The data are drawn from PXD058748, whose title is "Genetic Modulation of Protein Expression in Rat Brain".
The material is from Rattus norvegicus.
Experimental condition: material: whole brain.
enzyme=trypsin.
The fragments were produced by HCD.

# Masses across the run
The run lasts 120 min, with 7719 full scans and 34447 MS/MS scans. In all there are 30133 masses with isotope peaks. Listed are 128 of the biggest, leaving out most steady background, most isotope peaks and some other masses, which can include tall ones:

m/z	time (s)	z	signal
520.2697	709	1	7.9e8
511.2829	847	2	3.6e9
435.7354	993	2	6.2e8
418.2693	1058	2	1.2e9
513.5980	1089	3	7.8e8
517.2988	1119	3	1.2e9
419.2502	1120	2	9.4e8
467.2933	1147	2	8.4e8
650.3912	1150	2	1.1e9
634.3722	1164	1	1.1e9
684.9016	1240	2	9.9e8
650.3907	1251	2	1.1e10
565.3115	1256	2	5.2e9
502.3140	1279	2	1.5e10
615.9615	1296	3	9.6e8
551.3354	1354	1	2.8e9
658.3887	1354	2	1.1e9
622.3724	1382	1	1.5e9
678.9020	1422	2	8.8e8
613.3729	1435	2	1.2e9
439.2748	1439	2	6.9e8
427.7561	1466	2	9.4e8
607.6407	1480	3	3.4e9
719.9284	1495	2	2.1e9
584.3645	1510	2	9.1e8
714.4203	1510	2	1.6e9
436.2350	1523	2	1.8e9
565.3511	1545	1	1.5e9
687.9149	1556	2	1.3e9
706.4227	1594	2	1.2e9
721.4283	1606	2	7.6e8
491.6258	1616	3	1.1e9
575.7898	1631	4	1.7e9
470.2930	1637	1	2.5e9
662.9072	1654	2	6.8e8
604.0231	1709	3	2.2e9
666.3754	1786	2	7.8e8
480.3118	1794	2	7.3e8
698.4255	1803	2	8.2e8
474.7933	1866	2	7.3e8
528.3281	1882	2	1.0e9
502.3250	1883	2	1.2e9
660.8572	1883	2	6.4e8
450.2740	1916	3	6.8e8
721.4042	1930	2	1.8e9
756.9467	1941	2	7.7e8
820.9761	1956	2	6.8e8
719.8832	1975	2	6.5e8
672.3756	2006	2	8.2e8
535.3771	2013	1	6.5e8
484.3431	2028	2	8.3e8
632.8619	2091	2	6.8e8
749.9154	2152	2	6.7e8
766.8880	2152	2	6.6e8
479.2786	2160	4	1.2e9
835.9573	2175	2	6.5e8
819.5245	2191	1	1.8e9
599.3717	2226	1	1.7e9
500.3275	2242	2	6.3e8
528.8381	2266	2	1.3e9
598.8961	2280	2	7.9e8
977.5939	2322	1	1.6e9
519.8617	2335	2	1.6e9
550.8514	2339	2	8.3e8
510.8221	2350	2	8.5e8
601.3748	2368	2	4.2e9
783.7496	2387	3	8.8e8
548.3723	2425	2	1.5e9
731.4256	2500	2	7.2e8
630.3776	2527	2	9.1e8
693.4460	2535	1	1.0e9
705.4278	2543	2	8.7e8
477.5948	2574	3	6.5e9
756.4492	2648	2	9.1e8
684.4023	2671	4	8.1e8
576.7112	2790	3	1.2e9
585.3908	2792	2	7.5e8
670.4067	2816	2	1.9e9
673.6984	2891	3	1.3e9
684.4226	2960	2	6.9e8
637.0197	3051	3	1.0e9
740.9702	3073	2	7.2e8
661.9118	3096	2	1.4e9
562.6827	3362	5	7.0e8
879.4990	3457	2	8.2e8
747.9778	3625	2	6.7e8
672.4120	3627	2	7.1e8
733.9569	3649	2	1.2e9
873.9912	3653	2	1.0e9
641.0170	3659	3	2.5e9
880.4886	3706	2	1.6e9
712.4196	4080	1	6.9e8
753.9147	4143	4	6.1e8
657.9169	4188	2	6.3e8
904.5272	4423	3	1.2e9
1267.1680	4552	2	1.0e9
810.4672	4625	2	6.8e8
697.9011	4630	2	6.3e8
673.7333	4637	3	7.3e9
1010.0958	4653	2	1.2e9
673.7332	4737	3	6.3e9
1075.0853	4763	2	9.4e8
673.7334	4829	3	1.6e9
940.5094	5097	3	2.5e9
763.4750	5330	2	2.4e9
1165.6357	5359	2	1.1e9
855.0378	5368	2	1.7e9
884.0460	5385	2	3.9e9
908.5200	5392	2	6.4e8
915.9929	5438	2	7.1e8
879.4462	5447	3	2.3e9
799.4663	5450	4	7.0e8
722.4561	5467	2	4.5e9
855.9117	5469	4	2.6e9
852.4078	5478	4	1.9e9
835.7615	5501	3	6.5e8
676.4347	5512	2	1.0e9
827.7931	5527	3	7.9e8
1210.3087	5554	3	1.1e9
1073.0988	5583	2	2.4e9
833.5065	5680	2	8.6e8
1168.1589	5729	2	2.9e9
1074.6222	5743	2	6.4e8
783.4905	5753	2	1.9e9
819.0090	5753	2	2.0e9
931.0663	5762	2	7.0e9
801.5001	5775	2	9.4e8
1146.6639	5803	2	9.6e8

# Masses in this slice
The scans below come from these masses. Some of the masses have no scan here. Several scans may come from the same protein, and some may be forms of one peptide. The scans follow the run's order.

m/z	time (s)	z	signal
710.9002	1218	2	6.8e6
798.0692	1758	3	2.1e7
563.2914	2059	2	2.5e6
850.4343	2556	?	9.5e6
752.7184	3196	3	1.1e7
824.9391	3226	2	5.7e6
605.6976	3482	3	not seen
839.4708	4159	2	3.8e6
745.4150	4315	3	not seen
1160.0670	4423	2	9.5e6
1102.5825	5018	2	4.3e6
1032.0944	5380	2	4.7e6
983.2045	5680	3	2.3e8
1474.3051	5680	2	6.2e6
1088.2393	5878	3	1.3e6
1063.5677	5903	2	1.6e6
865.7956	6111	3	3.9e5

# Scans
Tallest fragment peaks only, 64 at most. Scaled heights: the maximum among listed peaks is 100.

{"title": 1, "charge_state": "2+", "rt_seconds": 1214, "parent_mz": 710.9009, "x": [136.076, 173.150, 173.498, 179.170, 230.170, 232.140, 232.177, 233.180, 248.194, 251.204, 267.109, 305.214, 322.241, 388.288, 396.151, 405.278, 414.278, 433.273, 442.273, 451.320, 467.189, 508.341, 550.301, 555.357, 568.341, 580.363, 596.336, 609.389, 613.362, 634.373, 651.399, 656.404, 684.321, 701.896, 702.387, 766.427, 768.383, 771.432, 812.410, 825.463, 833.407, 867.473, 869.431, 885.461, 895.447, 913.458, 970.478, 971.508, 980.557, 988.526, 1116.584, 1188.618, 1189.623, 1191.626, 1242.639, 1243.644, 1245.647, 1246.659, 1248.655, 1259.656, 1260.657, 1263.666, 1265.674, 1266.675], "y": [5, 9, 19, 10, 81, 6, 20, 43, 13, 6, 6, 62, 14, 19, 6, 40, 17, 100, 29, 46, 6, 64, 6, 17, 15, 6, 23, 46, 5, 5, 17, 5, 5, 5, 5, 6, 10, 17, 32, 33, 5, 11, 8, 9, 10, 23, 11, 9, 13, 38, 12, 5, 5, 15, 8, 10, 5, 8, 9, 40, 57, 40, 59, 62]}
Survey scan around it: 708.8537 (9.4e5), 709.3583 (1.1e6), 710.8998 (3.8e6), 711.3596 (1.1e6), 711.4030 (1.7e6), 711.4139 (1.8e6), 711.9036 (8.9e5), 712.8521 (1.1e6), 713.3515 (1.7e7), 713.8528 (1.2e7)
Suggested sequence: (tmtpro)-QYDTTGK(tmtpro) (confidence 95%)
Fragment matches: 136.076 imm. Y, 305.214 whole tag, 405.278 a1, 433.273 b1, 451.320 y1, 508.341 y2, 568.341 a2, 596.336 b2, 609.389 y3, 701.896 p-18(2+), 702.387 p-17(2+), 812.410 b4, 825.463 y5, 885.461 a5, 895.447 b5-18, 913.458 b5, 970.478 b6, 971.508 y6-17, 988.526 y6

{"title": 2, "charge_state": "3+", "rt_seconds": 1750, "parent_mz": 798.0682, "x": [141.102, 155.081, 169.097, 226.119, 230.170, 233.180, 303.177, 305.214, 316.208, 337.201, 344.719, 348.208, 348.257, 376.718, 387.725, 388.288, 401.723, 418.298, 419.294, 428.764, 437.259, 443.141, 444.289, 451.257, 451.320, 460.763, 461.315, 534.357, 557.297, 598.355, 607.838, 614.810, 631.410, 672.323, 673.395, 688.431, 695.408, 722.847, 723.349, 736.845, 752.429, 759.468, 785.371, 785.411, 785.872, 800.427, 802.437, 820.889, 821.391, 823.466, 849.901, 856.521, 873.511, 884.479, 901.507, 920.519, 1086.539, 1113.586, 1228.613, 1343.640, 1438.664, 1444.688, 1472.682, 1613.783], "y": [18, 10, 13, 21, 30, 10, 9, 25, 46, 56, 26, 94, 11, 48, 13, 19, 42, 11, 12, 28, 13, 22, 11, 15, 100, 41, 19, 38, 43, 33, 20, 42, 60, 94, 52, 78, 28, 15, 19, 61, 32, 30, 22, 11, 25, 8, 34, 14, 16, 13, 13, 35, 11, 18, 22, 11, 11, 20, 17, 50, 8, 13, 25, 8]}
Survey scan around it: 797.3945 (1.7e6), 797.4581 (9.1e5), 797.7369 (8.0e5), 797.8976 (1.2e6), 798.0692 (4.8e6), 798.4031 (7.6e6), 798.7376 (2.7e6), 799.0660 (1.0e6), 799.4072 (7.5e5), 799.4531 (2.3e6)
Suggested sequence: (tmtpro)-RPDEVPDDDEPAGPM(ox)K(tmtpro) (confidence 99%)
Fragment matches: 141.102 internal PA-28, 155.081 internal GP, 169.097 internal PA, 226.119 internal PAG, 305.214 whole tag, 316.208 y3-64(2+), 337.201 b3(2+), 344.719 y4-64(2+), 348.208 y3(2+), 376.718 y4(2+), 401.723 b4(2+), 428.764 y6-64(2+), 443.141 internal PDDD, 451.257 b5(2+), 451.320 y1, 460.763 y6(2+), 461.315 b1, 534.357 y2-64, 557.297 b7(2+), 598.355 y2, 614.810 b8(2+), 631.410 y3-64, 672.323 b9(2+), 673.395 b3, 688.431 y4-64, 695.408 y3, 736.845 b10(2+), 752.429 y4, 759.468 y5-64, 785.371 b11(2+), 785.411 b4-17, 785.872 b11(2+)+i, 802.437 b4, 820.889 b12(2+), 821.391 b12(2+)+i, 823.466 y5, 856.521 y6-64, 873.511 a5, 884.479 b5-17, 901.507 b5, 920.519 y6, 1113.586 b7, 1228.613 b8, 1343.640 b9, 1444.688 a10, 1472.682 b10

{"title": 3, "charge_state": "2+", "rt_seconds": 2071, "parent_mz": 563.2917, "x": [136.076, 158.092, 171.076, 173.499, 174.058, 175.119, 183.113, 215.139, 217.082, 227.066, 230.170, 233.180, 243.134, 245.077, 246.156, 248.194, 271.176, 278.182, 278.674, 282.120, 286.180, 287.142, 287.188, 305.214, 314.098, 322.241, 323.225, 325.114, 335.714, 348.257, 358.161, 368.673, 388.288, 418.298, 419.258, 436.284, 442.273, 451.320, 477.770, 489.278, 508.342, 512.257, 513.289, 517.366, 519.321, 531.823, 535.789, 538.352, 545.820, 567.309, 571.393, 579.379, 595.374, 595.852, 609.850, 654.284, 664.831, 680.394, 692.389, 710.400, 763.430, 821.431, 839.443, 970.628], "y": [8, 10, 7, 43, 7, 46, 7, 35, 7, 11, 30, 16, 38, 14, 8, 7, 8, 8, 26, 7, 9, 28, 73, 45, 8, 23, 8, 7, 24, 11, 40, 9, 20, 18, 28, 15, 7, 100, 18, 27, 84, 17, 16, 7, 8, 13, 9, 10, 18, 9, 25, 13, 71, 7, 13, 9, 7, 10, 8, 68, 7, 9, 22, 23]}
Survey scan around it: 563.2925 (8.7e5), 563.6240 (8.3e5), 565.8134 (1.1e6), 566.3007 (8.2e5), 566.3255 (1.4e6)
Suggested sequence: (ac)-MIEDSGK(tmtpro) (confidence 99%)
Fragment matches: 174.058 b1, 287.142 b2, 305.214 whole tag, 358.161 internal IED, 451.320 y1, 508.342 y2, 595.374 y3, 692.389 y4-18, 710.400 y4, 821.431 y5-18, 839.443 y5

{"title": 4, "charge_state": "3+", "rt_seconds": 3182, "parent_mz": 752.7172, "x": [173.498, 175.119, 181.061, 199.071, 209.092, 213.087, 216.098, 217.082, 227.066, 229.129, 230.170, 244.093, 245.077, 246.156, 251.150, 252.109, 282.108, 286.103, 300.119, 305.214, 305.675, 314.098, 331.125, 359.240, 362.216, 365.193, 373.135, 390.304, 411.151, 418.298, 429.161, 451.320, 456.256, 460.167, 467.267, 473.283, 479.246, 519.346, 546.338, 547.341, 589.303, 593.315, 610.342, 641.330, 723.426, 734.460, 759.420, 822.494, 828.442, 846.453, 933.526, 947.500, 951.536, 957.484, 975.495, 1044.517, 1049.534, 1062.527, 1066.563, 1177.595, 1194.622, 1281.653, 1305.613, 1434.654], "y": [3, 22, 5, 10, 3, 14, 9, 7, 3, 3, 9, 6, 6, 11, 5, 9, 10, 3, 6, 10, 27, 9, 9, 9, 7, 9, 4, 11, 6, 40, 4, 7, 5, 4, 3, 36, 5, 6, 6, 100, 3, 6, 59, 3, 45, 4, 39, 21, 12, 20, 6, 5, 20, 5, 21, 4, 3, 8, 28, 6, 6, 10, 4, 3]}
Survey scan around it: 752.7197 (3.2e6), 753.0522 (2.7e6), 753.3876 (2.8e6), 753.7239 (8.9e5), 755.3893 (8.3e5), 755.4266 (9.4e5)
Suggested sequence: (tmtpro)-IEPDSESQDEVIHNIAR (confidence 99%)
Fragment matches: 175.119 y1, 199.071 internal SE-18, 213.087 internal PD, 216.098 internal SQ, 217.082 internal SE, 227.066 internal DE-18, 229.129 y2-17, 244.093 internal QD, 245.077 internal DE, 246.156 y2, 251.150 internal IH, 252.109 internal HN, 282.108 internal PDS-18, 300.119 internal PDS, 305.214 whole tag, 305.675 y5(2+), 331.125 internal SQD, 359.240 y3, 362.216 y6(2+), 365.193 internal IHN, 373.135 internal QDE, 390.304 a1, 418.298 b1, 429.161 internal EPDS, 456.256 y4-17, 460.167 internal ESQD, 467.267 y8-18(2+), 473.283 y4, 519.346 a2, 547.341 b2, 589.303 y10-17(2+), 593.315 y5-17, 610.342 y5, 641.330 y11(2+), 723.426 y6, 759.420 b4, 822.494 y7, 828.442 b5-18, 846.453 b5, 933.526 y8-18, 947.500 a6, 951.536 y8, 957.484 b6-18, 975.495 b6, 1044.517 b7-18, 1049.534 y9-17, 1062.527 b7, 1066.563 y9, 1177.595 y10-17, 1194.622 y10, 1281.653 y11, 1305.613 b9, 1434.654 b10

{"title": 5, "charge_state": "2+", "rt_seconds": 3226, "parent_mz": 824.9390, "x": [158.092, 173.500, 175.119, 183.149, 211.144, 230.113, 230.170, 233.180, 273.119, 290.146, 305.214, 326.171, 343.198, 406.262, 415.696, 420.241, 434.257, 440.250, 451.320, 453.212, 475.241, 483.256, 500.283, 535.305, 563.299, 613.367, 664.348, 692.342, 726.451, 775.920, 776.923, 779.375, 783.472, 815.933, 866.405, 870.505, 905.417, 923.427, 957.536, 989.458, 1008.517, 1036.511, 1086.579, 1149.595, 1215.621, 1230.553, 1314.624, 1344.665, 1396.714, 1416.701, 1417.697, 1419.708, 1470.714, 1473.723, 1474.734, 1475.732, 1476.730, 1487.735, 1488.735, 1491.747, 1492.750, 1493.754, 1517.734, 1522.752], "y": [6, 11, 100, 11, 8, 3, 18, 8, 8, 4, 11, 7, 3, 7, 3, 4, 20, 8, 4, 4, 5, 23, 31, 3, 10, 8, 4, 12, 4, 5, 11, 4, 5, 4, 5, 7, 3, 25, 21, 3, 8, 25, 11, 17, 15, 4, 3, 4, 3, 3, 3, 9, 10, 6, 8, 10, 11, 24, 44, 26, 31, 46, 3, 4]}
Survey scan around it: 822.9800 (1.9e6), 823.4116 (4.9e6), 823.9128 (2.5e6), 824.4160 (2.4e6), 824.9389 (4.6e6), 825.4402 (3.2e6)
Suggested sequence: (tmtpro)-EEESSGLLPIDR (confidence 99%)
Fragment matches: 158.092 y1-17, 175.119 y1, 183.149 internal LP-28, 211.144 internal LP, 273.119 y2-17, 290.146 y2, 305.214 whole tag, 326.171 internal PID, 406.262 a1, 434.257 b1, 483.256 y4-17, 500.283 y4, 535.305 a2, 563.299 b2, 613.367 y5, 664.348 a3, 692.342 b3, 726.451 y6, 779.375 b4, 783.472 y7, 815.933 p-18(2+), 866.405 b5, 870.505 y8, 905.417 b6-18, 923.427 b6, 957.536 y9, 1008.517 a7, 1036.511 b7, 1086.579 y10, 1149.595 b8, 1215.621 y11

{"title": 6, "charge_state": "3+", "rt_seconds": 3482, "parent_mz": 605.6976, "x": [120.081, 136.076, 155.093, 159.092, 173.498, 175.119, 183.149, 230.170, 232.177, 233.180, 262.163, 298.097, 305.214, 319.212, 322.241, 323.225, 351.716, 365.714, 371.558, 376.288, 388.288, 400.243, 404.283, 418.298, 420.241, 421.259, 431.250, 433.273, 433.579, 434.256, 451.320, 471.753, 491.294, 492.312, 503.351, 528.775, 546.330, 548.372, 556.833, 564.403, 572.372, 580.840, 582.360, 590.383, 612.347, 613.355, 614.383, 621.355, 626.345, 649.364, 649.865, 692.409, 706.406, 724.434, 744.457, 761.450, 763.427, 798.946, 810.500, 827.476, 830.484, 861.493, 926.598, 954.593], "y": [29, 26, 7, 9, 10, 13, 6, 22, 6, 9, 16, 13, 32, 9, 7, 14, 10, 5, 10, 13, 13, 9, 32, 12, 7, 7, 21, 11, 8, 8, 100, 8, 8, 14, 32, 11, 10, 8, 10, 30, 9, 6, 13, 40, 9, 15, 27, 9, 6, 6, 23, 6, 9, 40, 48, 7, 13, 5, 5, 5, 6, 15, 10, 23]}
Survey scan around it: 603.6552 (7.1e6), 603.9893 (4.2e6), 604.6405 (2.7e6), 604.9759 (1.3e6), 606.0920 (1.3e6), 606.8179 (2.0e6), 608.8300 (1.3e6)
Suggested sequence: (tmtpro)-VVSPGPLHC(cam)LK(tmtpro) (confidence 99%)
Fragment matches: 298.097 internal HC(cam), 305.214 whole tag, 376.288 a1, 404.283 b1, 431.250 y4(2+), 451.320 y1, 503.351 b2, 546.330 b8(2+), 564.403 y2, 572.372 b3-18, 590.383 b3, 613.355 y8(2+), 626.345 b9(2+), 706.406 y10(2+), 724.434 y3, 744.457 b5, 861.493 y4, 926.598 a7, 954.593 b7

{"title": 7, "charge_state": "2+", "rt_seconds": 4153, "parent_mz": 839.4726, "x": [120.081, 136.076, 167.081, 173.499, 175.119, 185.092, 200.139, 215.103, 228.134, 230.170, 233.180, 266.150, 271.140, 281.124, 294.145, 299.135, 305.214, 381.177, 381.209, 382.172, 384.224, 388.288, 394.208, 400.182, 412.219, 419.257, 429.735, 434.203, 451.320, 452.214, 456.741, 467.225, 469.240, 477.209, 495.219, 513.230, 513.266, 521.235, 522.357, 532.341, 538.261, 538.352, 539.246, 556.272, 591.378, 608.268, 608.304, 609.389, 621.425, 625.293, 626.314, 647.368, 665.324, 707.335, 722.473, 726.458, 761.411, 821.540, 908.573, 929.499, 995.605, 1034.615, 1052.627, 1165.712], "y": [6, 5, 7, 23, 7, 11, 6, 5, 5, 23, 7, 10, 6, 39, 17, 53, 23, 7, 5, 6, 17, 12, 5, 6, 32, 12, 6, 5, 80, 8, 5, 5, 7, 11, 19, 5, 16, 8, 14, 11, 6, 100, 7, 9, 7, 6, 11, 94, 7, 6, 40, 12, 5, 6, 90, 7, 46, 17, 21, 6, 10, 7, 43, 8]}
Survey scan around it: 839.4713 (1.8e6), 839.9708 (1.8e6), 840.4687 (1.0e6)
Suggested sequence: (ac)-ATPSNLGSSVLASK(tmtpro) (confidence 99%)
Fragment matches: 167.081 internal PS-18, 185.092 internal PS, 200.139 internal NL-28, 215.103 b2, 228.134 internal NL, 281.124 internal PSN-18, 294.145 b3-18, 299.135 internal PSN, 305.214 whole tag, 381.177 b4-18, 400.182 internal TPSN, 412.219 internal PSNL, 451.320 y1, 469.240 internal PSNLG, 495.219 b5-18, 513.230 b5, 538.352 y2, 556.272 internal PSNLGS, 591.378 y3-18, 608.304 b6-18, 609.389 y3, 626.314 b6, 665.324 b7-18, 722.473 y4, 821.540 y5, 908.573 y6, 995.605 y7, 1034.615 y8-18, 1052.627 y8, 1165.712 y9

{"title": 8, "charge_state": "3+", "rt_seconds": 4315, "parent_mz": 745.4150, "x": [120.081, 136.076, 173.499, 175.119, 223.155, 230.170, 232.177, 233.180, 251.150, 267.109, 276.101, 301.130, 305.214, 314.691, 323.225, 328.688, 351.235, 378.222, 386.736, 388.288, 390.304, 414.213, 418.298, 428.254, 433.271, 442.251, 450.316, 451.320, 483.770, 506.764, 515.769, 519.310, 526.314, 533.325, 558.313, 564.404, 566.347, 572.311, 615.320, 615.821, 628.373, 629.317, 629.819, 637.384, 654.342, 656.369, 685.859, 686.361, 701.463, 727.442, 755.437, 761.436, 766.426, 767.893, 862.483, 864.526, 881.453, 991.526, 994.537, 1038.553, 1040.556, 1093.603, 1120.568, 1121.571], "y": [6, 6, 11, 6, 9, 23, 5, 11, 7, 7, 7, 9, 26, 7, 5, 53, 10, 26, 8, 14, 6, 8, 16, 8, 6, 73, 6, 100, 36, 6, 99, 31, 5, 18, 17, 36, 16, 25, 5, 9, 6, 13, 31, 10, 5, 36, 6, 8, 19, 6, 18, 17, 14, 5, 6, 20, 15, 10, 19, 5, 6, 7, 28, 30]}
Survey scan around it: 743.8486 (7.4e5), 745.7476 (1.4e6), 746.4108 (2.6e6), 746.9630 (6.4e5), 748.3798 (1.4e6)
Suggested sequence: (tmtpro)-IDLDTEEHIYHLK(tmtpro) (confidence 99%)
Fragment matches: 136.076 imm. Y, 305.214 whole tag, 351.235 y3(2+), 390.304 a1, 414.213 internal HIY, 418.298 b1, 451.320 y1, 533.325 b2, 564.404 y2, 629.317 b8(2+), 685.859 b9(2+), 686.361 b9(2+)+i, 701.463 y3, 761.436 b4, 862.483 b5, 864.526 y4, 991.526 b6, 1120.568 b7, 1121.571 b7+i
Further peaks fit a co-eluting peptide: (tmtpro)-VDHVQM(ox)IVLDEADK(tmtpro) [z=3] - 519.310 b2, 566.347 y2, 637.384 y3, 656.369 b3, 755.437 b4, 766.426 y4, 881.453 y5, 994.537 y6, 1093.603 y7

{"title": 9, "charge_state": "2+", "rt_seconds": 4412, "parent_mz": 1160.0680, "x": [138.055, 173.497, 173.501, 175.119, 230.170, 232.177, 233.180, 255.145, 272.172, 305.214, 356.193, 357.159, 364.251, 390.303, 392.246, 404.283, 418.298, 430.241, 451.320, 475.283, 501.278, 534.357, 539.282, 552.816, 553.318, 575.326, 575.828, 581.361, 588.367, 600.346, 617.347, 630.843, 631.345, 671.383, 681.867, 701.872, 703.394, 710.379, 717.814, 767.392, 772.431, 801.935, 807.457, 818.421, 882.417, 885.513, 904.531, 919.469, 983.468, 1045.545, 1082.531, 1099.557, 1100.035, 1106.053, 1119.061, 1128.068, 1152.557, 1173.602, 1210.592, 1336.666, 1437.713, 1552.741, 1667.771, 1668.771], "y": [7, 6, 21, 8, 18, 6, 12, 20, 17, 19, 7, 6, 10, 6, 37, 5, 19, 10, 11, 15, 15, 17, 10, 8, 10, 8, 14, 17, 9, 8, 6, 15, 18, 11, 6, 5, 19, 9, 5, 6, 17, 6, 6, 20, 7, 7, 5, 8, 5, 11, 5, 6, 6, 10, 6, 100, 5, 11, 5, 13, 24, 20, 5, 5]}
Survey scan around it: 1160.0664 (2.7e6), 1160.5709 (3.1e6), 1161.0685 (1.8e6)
Suggested sequence: (tmtpro)-SM(ox)IDDTYQC(cam)LTAVAGTPR (confidence 99%)
Fragment matches: 175.119 y1, 255.145 y2-17, 272.172 y2, 305.214 whole tag, 356.193 y3-17, 364.251 a1, 392.246 b1, 430.241 y4, 475.283 b2-64, 501.278 y5, 539.282 b2, 588.367 b3-64, 600.346 y6, 671.383 y7, 703.394 b4-64, 767.392 b4, 772.431 y8, 818.421 b5-64, 882.417 b5, 885.513 y9, 919.469 b6-64, 983.468 b6, 1045.545 y10, 1082.531 b7-64, 1128.068 p-64(2+), 1173.602 y11, 1210.592 b8-64, 1336.666 y12, 1437.713 y13, 1552.741 y14, 1667.771 y15, 1668.771 y15+i

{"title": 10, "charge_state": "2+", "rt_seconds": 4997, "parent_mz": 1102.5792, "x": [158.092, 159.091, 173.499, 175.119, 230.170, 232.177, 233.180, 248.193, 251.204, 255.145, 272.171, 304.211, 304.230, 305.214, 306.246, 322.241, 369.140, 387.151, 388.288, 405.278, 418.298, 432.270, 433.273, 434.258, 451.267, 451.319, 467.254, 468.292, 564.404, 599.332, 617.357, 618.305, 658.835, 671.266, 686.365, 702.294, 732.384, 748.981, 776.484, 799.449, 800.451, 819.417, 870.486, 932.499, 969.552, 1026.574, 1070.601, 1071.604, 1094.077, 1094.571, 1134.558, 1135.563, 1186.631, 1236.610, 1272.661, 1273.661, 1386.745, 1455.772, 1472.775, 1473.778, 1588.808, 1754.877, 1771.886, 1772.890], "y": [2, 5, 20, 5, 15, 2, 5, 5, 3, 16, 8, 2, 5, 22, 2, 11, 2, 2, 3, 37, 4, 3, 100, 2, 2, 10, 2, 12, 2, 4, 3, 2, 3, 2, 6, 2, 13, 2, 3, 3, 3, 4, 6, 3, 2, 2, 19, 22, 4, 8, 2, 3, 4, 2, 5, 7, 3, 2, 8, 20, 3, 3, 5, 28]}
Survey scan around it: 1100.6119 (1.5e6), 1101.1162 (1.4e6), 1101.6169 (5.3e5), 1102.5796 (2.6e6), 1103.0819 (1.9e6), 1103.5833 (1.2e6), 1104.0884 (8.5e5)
Suggested sequence: (tmtpro)-QPSDSISDTVALSMPVPR (confidence 99%)
Fragment matches: 158.092 y1-17, 175.119 y1, 255.145 y2-17, 272.171 y2, 305.214 whole tag, 387.151 internal PSDS, 405.278 a1, 433.273 b1, 451.267 y4-17, 468.292 y4, 599.332 y5, 617.357 b3, 686.365 y6, 732.384 b4, 799.449 y7, 800.451 y7+i, 819.417 b5, 870.486 y8, 932.499 b6, 969.552 y9, 1070.601 y10, 1071.604 y10+i, 1094.077 p-17(2+), 1094.571 p-17(2+)+i, 1134.558 b8, 1135.563 b8+i, 1272.661 y12, 1273.661 y12+i, 1472.775 y14, 1588.808 b13-17, 1754.877 y17-17, 1771.886 y17

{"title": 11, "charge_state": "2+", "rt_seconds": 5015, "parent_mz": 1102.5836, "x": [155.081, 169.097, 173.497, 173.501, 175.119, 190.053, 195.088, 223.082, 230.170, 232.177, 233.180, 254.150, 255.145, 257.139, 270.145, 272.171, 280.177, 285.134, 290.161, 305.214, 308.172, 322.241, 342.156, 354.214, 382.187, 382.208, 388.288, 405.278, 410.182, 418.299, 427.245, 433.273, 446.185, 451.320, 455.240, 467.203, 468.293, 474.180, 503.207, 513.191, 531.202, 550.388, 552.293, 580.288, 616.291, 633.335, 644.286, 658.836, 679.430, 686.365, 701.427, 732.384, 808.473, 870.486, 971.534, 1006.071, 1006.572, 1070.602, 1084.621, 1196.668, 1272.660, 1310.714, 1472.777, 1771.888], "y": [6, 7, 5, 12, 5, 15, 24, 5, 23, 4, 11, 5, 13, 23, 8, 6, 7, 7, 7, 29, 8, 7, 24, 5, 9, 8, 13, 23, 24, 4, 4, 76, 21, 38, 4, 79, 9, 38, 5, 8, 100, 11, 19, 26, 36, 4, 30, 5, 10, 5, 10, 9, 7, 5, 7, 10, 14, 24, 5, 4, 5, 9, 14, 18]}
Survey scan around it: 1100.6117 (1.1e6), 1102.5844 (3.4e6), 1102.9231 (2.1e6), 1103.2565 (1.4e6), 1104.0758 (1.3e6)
The same precursor as scan 10 and at about the same time. Shared peaks include scan 10's y2, y4, y6, y8, y10, y12, y14 and y17.
Suggested sequence: (tmtpro)-QPSDSISDTVALSMPVPR (confidence 99%)
Fragment matches: 175.119 y1, 255.145 y2-17, 272.171 y2, 305.214 whole tag, 354.214 y3-17, 405.278 a1, 433.273 b1, 468.293 y4, 686.365 y6, 732.384 b4, 870.486 y8, 1070.602 y10, 1272.660 y12, 1472.777 y14, 1771.888 y17

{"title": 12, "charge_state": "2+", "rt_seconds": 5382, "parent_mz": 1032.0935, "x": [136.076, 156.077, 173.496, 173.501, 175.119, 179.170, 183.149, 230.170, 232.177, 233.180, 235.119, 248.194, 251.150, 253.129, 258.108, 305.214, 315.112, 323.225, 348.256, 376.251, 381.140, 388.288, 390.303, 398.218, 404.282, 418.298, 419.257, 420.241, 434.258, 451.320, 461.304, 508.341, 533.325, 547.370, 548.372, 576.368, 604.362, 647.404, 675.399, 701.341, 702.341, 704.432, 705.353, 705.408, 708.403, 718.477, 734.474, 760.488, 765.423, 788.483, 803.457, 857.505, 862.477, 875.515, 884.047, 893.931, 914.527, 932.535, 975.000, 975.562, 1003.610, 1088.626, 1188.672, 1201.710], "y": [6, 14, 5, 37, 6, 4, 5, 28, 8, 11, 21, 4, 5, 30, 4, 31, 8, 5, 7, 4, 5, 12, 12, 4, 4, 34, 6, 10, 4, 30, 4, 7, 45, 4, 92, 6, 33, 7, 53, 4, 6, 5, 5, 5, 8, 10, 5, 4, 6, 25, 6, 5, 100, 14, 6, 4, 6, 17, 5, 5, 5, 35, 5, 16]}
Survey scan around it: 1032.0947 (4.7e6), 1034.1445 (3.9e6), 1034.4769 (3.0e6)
Suggested sequence: (tmtpro)-LDAALSGVGLPGC(cam)PK(tmtpro) (confidence 99%)
Fragment matches: 258.108 internal DAA, 305.214 whole tag, 315.112 internal PGC(cam), 390.303 a1, 418.298 b1, 451.320 y1, 533.325 b2, 548.372 y2, 576.368 a3, 604.362 b3, 647.404 a4, 675.399 b4, 708.403 y3, 760.488 a5, 765.423 y4, 788.483 b5, 857.505 b6-18, 862.477 y5, 875.515 b6, 914.527 b7-18, 932.535 b7, 975.562 y6, 1088.626 b9, 1188.672 y9, 1201.710 b10

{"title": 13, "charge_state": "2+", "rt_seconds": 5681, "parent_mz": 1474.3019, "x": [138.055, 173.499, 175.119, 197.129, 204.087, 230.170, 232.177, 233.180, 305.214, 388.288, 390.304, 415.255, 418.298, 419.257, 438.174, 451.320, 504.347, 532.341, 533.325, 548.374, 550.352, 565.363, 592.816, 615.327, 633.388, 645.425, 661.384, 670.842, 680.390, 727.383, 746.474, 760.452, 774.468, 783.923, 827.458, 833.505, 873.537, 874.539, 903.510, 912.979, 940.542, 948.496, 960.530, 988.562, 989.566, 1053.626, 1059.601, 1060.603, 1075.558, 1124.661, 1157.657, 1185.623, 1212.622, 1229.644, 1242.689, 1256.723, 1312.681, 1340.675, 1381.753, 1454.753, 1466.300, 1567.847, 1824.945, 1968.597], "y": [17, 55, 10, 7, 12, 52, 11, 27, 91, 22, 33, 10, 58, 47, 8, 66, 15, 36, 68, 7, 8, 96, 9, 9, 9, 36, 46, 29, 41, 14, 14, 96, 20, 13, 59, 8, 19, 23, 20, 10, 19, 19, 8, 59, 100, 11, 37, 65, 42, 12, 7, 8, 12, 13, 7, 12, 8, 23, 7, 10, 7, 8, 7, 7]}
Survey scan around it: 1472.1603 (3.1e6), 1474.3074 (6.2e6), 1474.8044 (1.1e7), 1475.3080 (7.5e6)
Suggested sequence: (tmtpro)-IDQLEGDHQLIQEALIFDNK(tmtpro) (confidence 99%)
Fragment matches: 305.214 whole tag, 390.304 a1, 418.298 b1, 438.174 internal GDHQ, 451.320 y1, 533.325 b2, 565.363 y2, 633.388 a3, 661.384 b3, 680.390 y3, 727.383 b10(2+), 746.474 a4, 774.468 b4, 783.923 b11(2+), 827.458 y4, 903.510 b5, 940.542 y5, 960.530 b6, 1053.626 y6, 1075.558 b7, 1124.661 y7, 1212.622 b8, 1312.681 a9, 1340.675 b9, 1381.753 y9

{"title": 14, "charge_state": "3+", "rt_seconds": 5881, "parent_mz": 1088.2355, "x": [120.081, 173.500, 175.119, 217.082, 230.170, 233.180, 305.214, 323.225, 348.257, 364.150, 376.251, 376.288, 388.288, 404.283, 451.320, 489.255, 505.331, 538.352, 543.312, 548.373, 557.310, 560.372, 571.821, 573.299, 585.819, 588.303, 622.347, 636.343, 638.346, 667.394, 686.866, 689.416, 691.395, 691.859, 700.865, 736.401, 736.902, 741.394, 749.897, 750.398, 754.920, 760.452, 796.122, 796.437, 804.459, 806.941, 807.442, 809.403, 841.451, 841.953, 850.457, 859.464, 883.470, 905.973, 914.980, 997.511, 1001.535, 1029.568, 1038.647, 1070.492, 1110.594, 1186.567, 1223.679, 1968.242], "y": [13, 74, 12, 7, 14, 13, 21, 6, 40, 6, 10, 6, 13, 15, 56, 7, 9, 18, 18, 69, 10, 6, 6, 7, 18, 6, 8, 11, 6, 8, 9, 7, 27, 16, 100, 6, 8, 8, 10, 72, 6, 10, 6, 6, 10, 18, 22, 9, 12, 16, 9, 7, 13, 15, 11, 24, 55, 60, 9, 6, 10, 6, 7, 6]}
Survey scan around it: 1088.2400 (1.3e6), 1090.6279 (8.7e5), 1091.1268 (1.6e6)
Suggested sequence: (tmtpro)-VTGEPEM(ox)IGTEVISEFLINSEESK(tmtpro) (confidence 99%)
Fragment matches: 120.081 imm. F, 305.214 whole tag, 364.150 internal SEF, 376.288 a1, 404.283 b1, 451.320 y1, 505.331 b2, 538.352 y2, 667.394 y3, 691.395 b4, 741.394 y10-18(2+), 750.398 y10(2+), 796.437 y4, 841.451 y12-18(2+), 841.953 y12-18(2+)+i, 850.457 y12(2+), 883.470 y5, 997.511 y6, 1110.594 y7, 1223.679 y8

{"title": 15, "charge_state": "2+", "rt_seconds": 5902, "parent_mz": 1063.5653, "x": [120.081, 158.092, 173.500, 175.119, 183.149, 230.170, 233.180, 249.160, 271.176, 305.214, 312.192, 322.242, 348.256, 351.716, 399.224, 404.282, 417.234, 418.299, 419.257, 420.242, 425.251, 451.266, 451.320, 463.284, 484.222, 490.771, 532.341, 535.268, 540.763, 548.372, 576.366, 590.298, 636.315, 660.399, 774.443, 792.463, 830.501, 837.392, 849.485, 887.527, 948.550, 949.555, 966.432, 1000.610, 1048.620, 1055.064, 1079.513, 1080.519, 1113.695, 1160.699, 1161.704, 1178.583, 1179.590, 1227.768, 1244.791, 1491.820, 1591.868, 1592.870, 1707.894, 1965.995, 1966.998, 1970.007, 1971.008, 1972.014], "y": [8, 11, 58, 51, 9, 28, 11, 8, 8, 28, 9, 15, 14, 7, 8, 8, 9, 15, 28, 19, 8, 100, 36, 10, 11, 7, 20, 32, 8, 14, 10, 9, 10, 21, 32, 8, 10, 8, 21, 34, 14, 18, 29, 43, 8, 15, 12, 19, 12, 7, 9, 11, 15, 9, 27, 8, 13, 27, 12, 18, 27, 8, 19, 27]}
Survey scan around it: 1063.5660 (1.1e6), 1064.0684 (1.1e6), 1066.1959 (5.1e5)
Suggested sequence: (tmtpro)-DDTSNELVVGIIDYIR (confidence 99%)
Fragment matches: 158.092 y1-17, 175.119 y1, 271.176 y2-17, 305.214 whole tag, 399.224 internal GIID, 420.242 b1, 451.266 y3, 535.268 b2, 636.315 b3, 774.443 y6-18, 792.463 y6, 837.392 b5, 849.485 y7, 948.550 y8, 966.432 b6, 1055.064 p-17(2+), 1079.513 b7, 1160.699 y10, 1161.704 y10+i, 1178.583 b8, 1179.590 b8+i, 1591.868 y14

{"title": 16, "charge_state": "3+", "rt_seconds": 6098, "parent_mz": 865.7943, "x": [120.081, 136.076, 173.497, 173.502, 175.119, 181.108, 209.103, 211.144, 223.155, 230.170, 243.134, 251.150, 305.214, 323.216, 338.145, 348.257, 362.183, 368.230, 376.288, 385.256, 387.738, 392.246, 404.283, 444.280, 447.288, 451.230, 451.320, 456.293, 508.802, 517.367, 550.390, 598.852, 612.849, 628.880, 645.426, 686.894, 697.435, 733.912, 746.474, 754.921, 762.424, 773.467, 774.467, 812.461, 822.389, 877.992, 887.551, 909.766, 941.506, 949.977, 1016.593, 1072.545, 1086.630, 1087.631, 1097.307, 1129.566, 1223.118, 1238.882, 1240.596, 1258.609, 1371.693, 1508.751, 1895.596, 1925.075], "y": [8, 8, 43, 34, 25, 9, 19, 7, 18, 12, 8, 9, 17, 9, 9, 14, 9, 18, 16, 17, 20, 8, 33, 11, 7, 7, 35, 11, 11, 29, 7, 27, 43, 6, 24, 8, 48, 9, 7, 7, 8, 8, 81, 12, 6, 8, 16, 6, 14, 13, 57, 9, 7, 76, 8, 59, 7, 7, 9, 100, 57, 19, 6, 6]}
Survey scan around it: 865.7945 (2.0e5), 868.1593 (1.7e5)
Suggested sequence: (tmtpro)-VLQEIEAHIEGMEDLQAPLR (confidence 99%)
Fragment matches: 175.119 y1, 181.108 internal AH-28, 209.103 internal AH, 211.144 internal PL, 223.155 internal HI-28, 243.134 internal EI, 251.150 internal HI, 305.214 whole tag, 338.145 internal EAH, 368.230 y3-17, 376.288 a1, 385.256 y3, 404.283 b1, 451.230 internal IEAH, 456.293 y4, 517.367 b2, 612.849 b8(2+), 645.426 b3, 697.435 y6, 733.912 b10(2+), 746.474 a4, 762.424 b11(2+), 774.467 b4, 812.461 y7, 887.551 b5, 941.506 y8, 949.977 b14(2+), 1016.593 b6, 1072.545 y9, 1087.631 b7, 1129.566 y10, 1240.596 y11-18, 1258.609 y11, 1371.693 y12, 1508.751 y13

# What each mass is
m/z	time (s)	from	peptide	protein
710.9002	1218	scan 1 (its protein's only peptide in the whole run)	(tmtpro)-QYDTTGK(tmtpro)	Aspscr1 (rests on one peptide)
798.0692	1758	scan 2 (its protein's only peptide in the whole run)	(tmtpro)-RPDEVPDDDEPAGPM(ox)K(tmtpro)	Nptn (or a close relative) (rests on one peptide)
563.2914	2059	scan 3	(ac)-MIEDSGK(tmtpro)	Dtna
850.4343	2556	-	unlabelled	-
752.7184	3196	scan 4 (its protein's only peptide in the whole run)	(tmtpro)-IEPDSESQDEVIHNIAR	Bid (rests on one peptide)
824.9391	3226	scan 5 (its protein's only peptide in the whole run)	(tmtpro)-EEESSGLLPIDR	Lmo7 (rests on one peptide)
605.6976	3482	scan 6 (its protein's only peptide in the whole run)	(tmtpro)-VVSPGPLHC(cam)LK(tmtpro)	Slc25a36 (rests on one peptide)
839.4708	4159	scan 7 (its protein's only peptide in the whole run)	(ac)-ATPSNLGSSVLASK(tmtpro)	Pip4k2a (rests on one peptide)
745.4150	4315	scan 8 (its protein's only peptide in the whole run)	(tmtpro)-IDLDTEEHIYHLK(tmtpro)	Osbpl6 (rests on one peptide)
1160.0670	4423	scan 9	(tmtpro)-SM(ox)IDDTYQC(cam)LTAVAGTPR	Ncdn
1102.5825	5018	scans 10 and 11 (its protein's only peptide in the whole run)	(tmtpro)-QPSDSISDTVALSMPVPR	Pacs2 (rests on one peptide)
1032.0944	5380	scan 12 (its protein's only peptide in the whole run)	(tmtpro)-LDAALSGVGLPGC(cam)PK(tmtpro)	Map3k12 (rests on one peptide)
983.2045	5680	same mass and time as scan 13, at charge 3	(tmtpro)-IDQLEGDHQLIQEALIFDNK(tmtpro)	Actn1
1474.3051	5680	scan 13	(tmtpro)-IDQLEGDHQLIQEALIFDNK(tmtpro)	Actn1
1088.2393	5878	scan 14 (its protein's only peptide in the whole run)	(tmtpro)-VTGEPEM(ox)IGTEVISEFLINSEESK(tmtpro)	Trappc8 (rests on one peptide)
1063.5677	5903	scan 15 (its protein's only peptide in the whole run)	(tmtpro)-DDTSNELVVGIIDYIR	Pikfyve (rests on one peptide)
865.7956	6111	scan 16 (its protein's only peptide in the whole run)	(tmtpro)-VLQEIEAHIEGMEDLQAPLR	Arhgef17 (rests on one peptide)